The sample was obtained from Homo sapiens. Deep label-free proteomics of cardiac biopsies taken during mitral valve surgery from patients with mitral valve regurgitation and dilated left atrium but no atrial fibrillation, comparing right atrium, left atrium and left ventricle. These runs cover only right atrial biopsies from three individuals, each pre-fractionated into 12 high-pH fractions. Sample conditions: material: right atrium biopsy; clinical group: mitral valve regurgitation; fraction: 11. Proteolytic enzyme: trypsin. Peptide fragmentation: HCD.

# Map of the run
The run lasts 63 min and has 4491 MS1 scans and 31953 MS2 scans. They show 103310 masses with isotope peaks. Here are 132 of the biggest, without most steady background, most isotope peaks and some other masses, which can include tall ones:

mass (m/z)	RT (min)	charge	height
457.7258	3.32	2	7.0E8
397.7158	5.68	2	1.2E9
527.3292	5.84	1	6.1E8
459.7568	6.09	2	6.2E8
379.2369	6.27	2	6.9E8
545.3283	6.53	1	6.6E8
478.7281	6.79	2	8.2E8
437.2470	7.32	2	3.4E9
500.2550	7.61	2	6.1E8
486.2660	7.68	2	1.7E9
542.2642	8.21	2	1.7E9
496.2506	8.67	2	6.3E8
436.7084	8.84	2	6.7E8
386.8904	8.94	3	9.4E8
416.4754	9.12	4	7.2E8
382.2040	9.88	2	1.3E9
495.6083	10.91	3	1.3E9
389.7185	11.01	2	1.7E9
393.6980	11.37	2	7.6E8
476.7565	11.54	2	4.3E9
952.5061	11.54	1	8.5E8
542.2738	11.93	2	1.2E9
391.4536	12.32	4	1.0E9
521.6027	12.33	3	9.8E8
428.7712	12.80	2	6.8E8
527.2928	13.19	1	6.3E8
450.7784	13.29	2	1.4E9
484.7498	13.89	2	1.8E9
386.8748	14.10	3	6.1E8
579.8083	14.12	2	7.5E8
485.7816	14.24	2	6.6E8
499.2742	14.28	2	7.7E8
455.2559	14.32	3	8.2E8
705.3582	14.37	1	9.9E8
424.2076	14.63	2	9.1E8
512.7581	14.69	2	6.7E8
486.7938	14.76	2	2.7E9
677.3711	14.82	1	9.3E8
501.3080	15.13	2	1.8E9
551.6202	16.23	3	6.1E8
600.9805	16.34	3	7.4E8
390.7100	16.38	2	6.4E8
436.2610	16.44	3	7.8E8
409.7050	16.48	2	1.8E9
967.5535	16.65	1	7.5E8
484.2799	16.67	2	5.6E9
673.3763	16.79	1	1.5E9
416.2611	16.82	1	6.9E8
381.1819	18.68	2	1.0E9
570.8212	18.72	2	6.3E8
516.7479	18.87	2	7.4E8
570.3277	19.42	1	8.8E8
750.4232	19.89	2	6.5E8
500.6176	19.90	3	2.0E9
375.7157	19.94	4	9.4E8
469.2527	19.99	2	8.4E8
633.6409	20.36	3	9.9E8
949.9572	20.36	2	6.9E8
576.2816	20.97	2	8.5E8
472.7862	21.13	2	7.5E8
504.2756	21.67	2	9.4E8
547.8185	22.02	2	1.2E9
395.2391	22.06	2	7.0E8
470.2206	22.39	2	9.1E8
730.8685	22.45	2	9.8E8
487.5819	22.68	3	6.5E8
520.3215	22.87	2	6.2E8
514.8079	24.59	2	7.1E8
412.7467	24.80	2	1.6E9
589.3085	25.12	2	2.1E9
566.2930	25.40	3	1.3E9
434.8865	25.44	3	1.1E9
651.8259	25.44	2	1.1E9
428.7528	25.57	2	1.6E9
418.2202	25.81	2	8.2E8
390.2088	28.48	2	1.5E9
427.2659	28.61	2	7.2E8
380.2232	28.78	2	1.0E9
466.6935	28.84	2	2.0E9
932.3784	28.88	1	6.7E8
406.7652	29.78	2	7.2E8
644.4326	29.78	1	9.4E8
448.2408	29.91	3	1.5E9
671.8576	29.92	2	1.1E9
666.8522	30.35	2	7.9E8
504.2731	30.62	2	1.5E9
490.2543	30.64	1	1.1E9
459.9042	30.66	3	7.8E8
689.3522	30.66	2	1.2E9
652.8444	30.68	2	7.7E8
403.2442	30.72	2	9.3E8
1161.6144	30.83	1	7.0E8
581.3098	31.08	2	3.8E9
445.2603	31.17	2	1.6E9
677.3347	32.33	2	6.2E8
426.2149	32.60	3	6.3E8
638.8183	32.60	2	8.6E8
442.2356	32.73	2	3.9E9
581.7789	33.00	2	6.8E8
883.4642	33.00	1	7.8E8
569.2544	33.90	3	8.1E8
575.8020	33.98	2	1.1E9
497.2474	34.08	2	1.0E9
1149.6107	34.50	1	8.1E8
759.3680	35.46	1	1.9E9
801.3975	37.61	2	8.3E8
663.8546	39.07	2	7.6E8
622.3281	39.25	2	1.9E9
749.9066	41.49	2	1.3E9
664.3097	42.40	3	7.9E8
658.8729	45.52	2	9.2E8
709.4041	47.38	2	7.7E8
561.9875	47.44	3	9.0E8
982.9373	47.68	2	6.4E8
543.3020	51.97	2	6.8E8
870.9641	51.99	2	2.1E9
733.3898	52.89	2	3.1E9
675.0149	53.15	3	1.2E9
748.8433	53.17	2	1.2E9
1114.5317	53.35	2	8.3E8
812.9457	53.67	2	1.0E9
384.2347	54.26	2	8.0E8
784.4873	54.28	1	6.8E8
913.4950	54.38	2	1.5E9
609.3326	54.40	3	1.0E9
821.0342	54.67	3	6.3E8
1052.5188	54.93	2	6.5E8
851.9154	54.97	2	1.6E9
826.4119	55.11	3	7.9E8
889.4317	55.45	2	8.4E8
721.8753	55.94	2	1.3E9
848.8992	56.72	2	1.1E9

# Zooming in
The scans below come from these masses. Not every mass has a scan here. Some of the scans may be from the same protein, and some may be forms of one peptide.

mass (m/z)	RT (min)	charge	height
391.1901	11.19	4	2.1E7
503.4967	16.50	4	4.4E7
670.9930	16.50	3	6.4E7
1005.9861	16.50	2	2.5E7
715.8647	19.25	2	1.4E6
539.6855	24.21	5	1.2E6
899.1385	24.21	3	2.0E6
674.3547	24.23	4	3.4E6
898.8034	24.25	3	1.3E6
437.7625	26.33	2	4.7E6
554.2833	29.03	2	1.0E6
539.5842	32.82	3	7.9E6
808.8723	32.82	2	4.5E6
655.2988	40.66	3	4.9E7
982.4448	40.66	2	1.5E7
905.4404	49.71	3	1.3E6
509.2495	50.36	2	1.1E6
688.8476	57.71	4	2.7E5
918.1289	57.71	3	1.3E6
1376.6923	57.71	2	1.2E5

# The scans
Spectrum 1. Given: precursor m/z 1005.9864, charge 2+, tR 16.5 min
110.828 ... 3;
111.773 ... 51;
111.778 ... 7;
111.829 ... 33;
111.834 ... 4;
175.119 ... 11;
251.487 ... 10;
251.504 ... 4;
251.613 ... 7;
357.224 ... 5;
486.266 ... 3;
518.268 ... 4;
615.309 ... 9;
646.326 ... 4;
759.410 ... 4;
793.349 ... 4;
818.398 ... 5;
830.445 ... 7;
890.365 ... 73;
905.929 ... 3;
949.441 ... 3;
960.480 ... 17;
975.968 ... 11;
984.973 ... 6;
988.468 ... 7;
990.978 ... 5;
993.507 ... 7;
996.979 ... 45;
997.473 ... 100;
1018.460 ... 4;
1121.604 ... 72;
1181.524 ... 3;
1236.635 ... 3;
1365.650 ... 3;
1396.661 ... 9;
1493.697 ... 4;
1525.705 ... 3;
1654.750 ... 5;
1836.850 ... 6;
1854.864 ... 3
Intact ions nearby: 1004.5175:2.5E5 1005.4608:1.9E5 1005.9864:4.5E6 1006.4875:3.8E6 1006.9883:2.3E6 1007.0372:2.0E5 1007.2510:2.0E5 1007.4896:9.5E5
Peptide matches:
  ISREEC[Carbamidomethyl]DKYALQSQQR	very high, 99%
From: 3-ketoacyl-CoA thiolase, mitochondrial (ACAA2, P42765)
Fragment annotation:
175.119: y1
357.224: b3
486.266: b4
518.268: y4
615.309: b5
646.326: y5
759.410: y6
830.445: y7
890.365: b7
905.929: y14++
949.441: y15++
993.507: y8
996.979: p-H2O++
997.473: p-NH3++
1018.460: b8
1121.604: y9
1181.524: b9
1236.635: y10
1365.650: b11
1396.661: y11
1493.697: b12
1525.705: y12
1654.750: y13
1836.850: b15

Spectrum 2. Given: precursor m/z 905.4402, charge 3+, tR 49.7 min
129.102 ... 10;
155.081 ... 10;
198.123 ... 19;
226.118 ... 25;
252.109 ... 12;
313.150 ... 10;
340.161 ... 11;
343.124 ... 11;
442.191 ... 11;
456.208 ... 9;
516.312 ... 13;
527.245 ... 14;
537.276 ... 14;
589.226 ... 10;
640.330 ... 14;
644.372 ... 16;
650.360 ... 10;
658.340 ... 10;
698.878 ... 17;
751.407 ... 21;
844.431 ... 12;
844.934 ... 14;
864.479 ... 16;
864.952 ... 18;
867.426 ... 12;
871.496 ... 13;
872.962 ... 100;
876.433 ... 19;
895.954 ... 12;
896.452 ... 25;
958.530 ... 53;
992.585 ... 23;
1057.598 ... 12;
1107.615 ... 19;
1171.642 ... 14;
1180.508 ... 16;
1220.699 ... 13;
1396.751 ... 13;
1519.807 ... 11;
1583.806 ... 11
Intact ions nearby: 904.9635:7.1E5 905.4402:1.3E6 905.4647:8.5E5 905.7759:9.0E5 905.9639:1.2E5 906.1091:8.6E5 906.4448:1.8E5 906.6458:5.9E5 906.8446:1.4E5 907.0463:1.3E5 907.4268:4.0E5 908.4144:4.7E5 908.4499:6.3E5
Peptide matches:
  SN[Deamidated]GTIALVDDSEDPGANVSNIQLQQK	high, 85%
From: Coiled-coil domain-containing protein 91 (CCDC91, Q7Z6B0)
Fragment annotation:
129.102: y1-H2O
226.118: PGA internal
340.161: PGAN internal
343.124: b4-H2O
456.208: b5-H2O
516.312: y4
527.245: b6-H2O
640.330: b7-H2O
644.372: y5
658.340: b7
698.878: y13++
871.496: y7
876.433: y25+++
958.530: y8
1057.598: y9
1171.642: y10
1396.751: y13

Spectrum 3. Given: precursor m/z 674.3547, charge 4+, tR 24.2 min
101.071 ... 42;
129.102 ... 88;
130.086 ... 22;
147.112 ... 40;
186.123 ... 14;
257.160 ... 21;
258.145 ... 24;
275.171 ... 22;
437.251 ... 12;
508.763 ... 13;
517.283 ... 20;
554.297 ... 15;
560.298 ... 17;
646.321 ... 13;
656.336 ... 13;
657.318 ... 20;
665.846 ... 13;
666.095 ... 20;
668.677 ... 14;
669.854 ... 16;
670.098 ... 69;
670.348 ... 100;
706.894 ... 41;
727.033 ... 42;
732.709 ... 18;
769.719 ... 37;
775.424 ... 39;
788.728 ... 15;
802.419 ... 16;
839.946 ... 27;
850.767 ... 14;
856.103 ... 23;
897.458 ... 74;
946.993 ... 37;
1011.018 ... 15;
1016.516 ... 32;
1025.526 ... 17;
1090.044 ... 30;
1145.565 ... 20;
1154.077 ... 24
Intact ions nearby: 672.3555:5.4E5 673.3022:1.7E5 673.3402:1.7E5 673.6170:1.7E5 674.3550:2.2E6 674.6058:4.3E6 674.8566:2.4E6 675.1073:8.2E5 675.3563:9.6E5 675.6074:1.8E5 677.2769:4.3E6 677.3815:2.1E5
Peptide matches:
  KGKQTMQVDEHARPQTTLEQLQK	very high, 99%
From: 3-ketoacyl-CoA thiolase, mitochondrial (ACAA2, P42765)
Fragment annotation:
101.071: imm Q
129.102: y1-H2O
130.086: y1-NH3
147.112: y1
186.123: b2
257.160: y2-H2O
258.145: y2-NH3
275.171: y2
508.763: b9++
517.283: y13+++
560.298: y14+++
646.321: b17+++
669.854: p-H2O++++
670.098: p-NH3++++
670.348: p-NH3++++ isotope
706.894: y12++
727.033: b19+++
769.719: b20+++
775.424: y13++
802.419: b7
839.946: y14++
856.103: y22+++
897.458: y15++
946.993: y16++
1011.018: y17++
1016.516: b9
1025.526: b18++
1090.044: b19++
1145.565: b10
1154.077: b20++

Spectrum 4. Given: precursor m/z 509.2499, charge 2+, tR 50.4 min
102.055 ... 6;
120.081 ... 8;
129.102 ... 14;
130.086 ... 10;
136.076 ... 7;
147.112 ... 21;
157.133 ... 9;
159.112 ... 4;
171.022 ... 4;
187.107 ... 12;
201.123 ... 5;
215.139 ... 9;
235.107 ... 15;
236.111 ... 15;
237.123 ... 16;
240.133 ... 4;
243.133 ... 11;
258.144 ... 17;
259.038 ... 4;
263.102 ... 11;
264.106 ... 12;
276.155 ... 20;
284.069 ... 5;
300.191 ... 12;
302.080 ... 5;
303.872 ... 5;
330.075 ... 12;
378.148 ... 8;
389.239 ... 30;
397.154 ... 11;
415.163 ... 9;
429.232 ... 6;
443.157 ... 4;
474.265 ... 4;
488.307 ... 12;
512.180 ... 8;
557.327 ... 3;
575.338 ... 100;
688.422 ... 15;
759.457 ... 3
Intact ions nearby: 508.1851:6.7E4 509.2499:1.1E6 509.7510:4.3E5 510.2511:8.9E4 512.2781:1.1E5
Peptide matches:
  C[Pyro-carbamidomethyl]DAISVLEK	moderate, 75%
From: Cytoplasmic dynein 1 light intermediate chain 1 (DYNC1LI1, Q9Y6G9), if the peptide is right
Fragment annotation:
102.055: imm E
129.102: y1-H2O
130.086: y1-NH3
147.112: y1
159.112: SV-CO internal
187.107: SV internal
201.123: IS internal
215.139: LE-CO internal
243.133: LE internal
258.144: y2-H2O
259.038: b2
276.155: y2
300.191: ISV internal
302.080: a3
330.075: b3
389.239: y3
415.163: a4
429.232: y8-NH3++
443.157: b4
488.307: y4
512.180: b5-H2O
557.327: y5-H2O
575.338: y5
688.422: y6
759.457: y7

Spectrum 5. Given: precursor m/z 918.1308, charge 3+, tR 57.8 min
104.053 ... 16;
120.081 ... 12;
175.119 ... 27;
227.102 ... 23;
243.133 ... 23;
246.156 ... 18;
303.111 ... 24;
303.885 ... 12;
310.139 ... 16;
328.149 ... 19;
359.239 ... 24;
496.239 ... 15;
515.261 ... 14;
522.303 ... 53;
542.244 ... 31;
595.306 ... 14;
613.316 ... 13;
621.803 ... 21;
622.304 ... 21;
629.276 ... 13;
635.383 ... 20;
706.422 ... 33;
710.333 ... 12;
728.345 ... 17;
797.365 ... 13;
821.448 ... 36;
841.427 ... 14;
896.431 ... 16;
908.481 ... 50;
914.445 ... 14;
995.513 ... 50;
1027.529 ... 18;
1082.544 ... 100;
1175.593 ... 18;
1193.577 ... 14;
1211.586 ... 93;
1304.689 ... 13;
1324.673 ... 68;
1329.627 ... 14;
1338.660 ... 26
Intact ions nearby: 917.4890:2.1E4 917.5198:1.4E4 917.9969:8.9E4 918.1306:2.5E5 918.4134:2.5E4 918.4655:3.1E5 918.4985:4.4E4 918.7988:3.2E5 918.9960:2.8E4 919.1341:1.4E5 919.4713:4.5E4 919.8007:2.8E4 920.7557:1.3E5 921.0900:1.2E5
Peptide matches:
  VSPETVDSVIMGNVLQ[Deamidated]SSSDAIYLAR	very high, 99%
From: 3-ketoacyl-CoA thiolase, mitochondrial (ACAA2, P42765)
Fragment annotation:
104.053: imm M
175.119: y1
227.102: PE internal
243.133: LQ[Deamidated] internal
246.156: y2
303.111: MGN internal
310.139: PET-H2O internal
328.149: PET internal
359.239: y3
496.239: b5-H2O
522.303: y4
542.244: PETVD internal
595.306: b6-H2O
613.316: b6
629.276: PETVDS internal
635.383: y5
706.422: y6
710.333: b7-H2O
728.345: b7
797.365: b8-H2O
821.448: y7
896.431: b9-H2O
908.481: y8
914.445: b9
995.513: y9
1027.529: b10
1082.544: y10
1193.577: y11-H2O
1211.586: y11
1324.673: y12
1329.627: b13

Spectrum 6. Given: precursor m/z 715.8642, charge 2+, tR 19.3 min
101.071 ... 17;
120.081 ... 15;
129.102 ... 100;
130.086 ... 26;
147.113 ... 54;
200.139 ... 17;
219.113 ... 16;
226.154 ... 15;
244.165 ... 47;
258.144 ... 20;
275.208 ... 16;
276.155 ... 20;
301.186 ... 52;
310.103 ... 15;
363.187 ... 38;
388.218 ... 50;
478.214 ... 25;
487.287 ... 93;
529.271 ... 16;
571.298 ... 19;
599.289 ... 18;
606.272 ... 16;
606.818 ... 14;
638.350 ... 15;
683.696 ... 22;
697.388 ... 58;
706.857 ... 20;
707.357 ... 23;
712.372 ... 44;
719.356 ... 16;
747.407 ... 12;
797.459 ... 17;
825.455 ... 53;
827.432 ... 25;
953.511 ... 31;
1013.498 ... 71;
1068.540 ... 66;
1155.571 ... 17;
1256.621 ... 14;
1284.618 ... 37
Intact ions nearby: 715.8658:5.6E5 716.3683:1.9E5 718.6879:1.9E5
Peptide matches:
  GRAENALLQDSEK	very high, 99%
From: Inactive tyrosine-protein kinase PEAK1 (PEAK1, Q9H792)
Fragment annotation:
101.071: imm Q
129.102: y1-H2O
130.086: y1-NH3
147.113: y1
258.144: y2-H2O
276.155: y2
363.187: y3
478.214: y4
571.298: a6
599.289: b6
606.272: y5
706.857: p-H2O++
707.357: p-NH3++
712.372: b7
719.356: y6
797.459: a8
825.455: b8
953.511: b9
1068.540: b10
1155.571: b11
1284.618: b12
Probable co-eluting peptide: FAAKGEGQLGPAER, 2+, precursor 715.87. Ions: b2 219.113, y5 529.271, y8 827.432, y10 1013.498, b13 1256.621

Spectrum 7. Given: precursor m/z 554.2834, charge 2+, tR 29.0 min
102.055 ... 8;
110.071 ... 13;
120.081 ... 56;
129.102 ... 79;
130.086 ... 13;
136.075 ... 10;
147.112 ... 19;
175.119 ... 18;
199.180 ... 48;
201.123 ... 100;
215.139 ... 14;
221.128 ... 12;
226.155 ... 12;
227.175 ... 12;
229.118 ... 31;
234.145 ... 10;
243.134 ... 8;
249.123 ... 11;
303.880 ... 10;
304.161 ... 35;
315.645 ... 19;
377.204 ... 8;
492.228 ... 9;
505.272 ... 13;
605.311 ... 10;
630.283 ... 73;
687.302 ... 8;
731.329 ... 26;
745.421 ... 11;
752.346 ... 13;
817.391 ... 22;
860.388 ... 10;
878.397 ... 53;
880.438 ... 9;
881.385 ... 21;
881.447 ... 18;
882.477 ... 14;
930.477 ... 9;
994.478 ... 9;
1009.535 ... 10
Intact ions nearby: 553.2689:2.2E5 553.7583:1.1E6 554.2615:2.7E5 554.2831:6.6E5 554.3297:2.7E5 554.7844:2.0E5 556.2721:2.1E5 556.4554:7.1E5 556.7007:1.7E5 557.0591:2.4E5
Peptide matches:
  LLEM[Oxidation]LDTEK	very high, 99%
From: Coiled-coil domain-containing protein 91 (CCDC91, Q7Z6B0)
Fragment annotation:
102.055: imm E
129.102: y1-H2O
130.086: y1-NH3
147.112: y1
199.180: a2
227.175: b2
377.204: y3
492.228: y4
605.311: y5
752.346: y6
817.391: y7-CH4SO
881.385: y7
930.477: y8-CH4SO
994.478: y8

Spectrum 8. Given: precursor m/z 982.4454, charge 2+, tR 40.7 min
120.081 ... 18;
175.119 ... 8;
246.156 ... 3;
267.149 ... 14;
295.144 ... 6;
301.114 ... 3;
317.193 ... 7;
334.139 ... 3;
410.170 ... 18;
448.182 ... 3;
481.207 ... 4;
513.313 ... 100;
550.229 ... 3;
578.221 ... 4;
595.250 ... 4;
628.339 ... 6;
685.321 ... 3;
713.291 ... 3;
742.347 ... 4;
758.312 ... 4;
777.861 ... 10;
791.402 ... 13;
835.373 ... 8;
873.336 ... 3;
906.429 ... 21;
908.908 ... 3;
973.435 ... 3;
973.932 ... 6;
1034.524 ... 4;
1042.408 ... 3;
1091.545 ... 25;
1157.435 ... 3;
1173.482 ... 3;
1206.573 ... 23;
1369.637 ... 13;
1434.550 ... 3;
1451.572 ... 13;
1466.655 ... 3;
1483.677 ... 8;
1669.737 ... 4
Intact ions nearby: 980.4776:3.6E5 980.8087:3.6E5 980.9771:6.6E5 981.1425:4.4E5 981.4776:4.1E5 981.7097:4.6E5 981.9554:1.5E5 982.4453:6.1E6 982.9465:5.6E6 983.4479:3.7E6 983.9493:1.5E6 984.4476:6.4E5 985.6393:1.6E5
Peptide matches:
  FFDANYDGKDYDPVAAR	very high, 99%
From: Microtubule-associated protein RP/EB family member 1 (MAPRE1, Q15691)
Fragment annotation:
120.081: imm F
175.119: y1
246.156: y2
267.149: a2
295.144: b2
301.114: DAN internal
317.193: y3
334.139: FDA internal
410.170: b3
448.182: FDAN internal
481.207: b4
513.313: y5
578.221: b5-NH3
595.250: b5
628.339: y6
685.321: y12++
742.347: y13++
758.312: b6
777.861: y14++
791.402: y7
835.373: y15++
873.336: b7
906.429: y8
908.908: y16++
973.435: p-H2O++
973.932: p-NH3++
1034.524: y9
1091.545: y10
1173.482: b10
1206.573: y11
1369.637: y12
1434.550: b12-NH3
1451.572: b12
1466.655: y13-NH3
1483.677: y13
1669.737: y15

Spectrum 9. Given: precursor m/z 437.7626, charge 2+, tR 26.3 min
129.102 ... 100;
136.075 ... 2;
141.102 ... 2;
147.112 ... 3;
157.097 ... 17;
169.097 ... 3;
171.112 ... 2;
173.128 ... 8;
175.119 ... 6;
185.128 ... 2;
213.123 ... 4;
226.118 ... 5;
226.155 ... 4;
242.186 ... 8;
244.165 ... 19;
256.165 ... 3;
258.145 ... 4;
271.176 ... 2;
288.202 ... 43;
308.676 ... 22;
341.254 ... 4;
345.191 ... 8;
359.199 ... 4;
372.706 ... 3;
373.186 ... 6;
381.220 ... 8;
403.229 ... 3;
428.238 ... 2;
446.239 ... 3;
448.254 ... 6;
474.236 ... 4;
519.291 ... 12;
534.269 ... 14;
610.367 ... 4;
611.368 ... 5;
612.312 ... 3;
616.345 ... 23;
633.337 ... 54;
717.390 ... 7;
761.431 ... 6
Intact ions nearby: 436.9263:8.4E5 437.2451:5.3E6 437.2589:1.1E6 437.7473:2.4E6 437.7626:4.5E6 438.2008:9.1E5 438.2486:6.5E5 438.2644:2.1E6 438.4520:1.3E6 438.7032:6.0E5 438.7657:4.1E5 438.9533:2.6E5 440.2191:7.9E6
Peptide matches:
  LKVMDLR	very high, 99%
From: Troponin I, slow skeletal muscle (TNNI1, P19237)
Fragment annotation:
175.119: y1
242.186: b2
271.176: y2-NH3
288.202: y2
341.254: b3
372.706: y6-NH3++
381.220: y6++
403.229: y3
474.236: KVMD internal
534.269: y4
633.337: y5
761.431: y6
Probable co-eluting peptide: GVTPAGFPK, 2+, precursor 437.25. Ions: y1 147.112, b2 157.097, y2 244.165, b3 258.145, y4 448.254, y5 519.291, y6 616.345, y7 717.390

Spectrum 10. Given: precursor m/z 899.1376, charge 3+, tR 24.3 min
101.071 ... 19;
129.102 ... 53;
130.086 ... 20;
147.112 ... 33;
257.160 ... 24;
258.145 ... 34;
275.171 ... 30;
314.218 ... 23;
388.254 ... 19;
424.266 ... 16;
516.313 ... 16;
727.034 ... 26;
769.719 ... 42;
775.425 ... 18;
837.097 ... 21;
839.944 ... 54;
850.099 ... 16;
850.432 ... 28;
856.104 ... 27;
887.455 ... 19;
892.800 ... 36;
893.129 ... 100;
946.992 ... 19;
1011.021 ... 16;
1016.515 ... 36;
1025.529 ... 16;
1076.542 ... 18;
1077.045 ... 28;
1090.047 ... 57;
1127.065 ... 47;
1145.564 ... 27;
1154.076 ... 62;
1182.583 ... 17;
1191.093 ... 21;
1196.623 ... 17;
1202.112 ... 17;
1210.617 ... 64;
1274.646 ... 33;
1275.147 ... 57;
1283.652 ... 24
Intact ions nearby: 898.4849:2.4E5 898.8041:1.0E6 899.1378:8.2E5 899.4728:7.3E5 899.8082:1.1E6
Peptide matches:
  KGKQTMQVDEHARPQTTLEQLQK isolated at M+1	very high, 99%
From: 3-ketoacyl-CoA thiolase, mitochondrial (ACAA2, P42765)
Fragment annotation:
101.071: imm Q
129.102: y1-H2O
130.086: y1-NH3
147.112: y1
257.160: y2-H2O
258.145: y2-NH3
275.171: y2
314.218: b3
388.254: y3
424.266: b4-H2O
516.313: y4
775.425: y13++
837.097: y21+++
839.944: y14++
856.104: y22+++
892.800: p-H2O+++
893.129: p-NH3+++
946.992: y16++
1011.021: y17++
1016.515: b9
1025.529: b18++
1076.542: y18++
1077.045: y18++ isotope
1090.047: b19++
1127.065: y19++
1145.564: b10
1154.076: b20++
1182.583: y20-NH3++
1191.093: y20++
1202.112: b21-NH3++
1210.617: b21++
1274.646: b22++
1275.147: y22-NH3++
1283.652: y22++

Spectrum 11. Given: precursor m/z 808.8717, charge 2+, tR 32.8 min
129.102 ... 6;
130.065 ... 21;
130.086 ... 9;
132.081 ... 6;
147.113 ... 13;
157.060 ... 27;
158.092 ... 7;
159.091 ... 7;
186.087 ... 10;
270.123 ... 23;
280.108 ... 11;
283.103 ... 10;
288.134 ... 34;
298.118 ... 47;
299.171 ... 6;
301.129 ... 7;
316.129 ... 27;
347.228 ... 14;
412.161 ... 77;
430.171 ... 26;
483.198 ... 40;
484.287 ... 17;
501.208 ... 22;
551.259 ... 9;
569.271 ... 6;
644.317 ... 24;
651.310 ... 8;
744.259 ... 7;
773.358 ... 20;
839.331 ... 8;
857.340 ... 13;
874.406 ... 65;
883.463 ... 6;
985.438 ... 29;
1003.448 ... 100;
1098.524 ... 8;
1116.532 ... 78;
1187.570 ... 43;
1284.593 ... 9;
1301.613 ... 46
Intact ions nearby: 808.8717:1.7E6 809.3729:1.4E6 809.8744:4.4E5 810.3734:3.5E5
Peptide matches:
  EWNALETEC[Carbamidomethyl]HSLK	very high, 99%
From: Sarcolemmal membrane-associated protein (SLMAP, Q14BN4)
Fragment annotation:
129.102: y1-H2O
130.086: y1-NH3
147.113: y1
158.092: NA-CO internal
159.091: imm W
186.087: NA internal
288.134: a2
298.118: b2-H2O
299.171: NAL internal
301.129: WN internal
316.129: b2
347.228: y3
412.161: b3-H2O
430.171: b3
483.198: b4-H2O
484.287: y4
501.208: b4
644.317: y5
651.310: y11++
773.358: y6
874.406: y7
985.438: y8-H2O
1003.448: y8
1098.524: y9-H2O
1116.532: y9
1187.570: y10
1284.593: y11-NH3
1301.613: y11

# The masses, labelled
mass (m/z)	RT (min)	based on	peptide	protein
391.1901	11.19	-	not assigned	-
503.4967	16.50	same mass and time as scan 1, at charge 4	ISREEC[Carbamidomethyl]DKYALQSQQR	ACAA2
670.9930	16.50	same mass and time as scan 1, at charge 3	ISREEC[Carbamidomethyl]DKYALQSQQR	ACAA2
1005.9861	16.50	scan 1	ISREEC[Carbamidomethyl]DKYALQSQQR	ACAA2
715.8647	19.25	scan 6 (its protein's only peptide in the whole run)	GRAENALLQDSEK	PEAK1 (rests on one peptide)
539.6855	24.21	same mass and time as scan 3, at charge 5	KGKQTMQVDEHARPQTTLEQLQK	ACAA2
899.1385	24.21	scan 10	KGKQTMQVDEHARPQTTLEQLQK isolated at M+1	ACAA2
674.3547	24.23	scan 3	KGKQTMQVDEHARPQTTLEQLQK	ACAA2
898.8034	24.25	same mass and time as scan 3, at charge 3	KGKQTMQVDEHARPQTTLEQLQK	ACAA2
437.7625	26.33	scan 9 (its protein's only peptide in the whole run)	LKVMDLR	TNNI1 (rests on one peptide)
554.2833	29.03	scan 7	LLEM[Oxidation]LDTEK	CCDC91
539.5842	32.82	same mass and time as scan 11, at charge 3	EWNALETEC[Carbamidomethyl]HSLK	SLMAP
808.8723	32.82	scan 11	EWNALETEC[Carbamidomethyl]HSLK	SLMAP
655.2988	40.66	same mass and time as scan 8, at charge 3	FFDANYDGKDYDPVAAR	MAPRE1
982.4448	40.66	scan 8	FFDANYDGKDYDPVAAR	MAPRE1
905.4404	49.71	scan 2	SN[Deamidated]GTIALVDDSEDPGANVSNIQLQQK	CCDC91
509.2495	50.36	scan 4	C[Pyro-carbamidomethyl]DAISVLEK (uncertain)	DYNC1LI1, if the peptide is right
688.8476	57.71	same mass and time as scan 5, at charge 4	VSPETVDSVIMGNVLQ[Deamidated]SSSDAIYLAR	ACAA2
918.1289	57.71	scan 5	VSPETVDSVIMGNVLQ[Deamidated]SSSDAIYLAR	ACAA2
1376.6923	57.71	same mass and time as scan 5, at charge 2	VSPETVDSVIMGNVLQ[Deamidated]SSSDAIYLAR	ACAA2

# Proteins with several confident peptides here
- Scans 1, 3, 5 and 10: 3 peptides of 3-ketoacyl-CoA thiolase, mitochondrial (ACAA2, P42765). These scans cover residues 46-71, 174-189 and 212-234 of its 397 residues.
- Scans 2 and 7: 2 peptides of Coiled-coil domain-containing protein 91 (CCDC91, Q7Z6B0). These scans cover residues 112-137 and 258-266 of its 441 residues.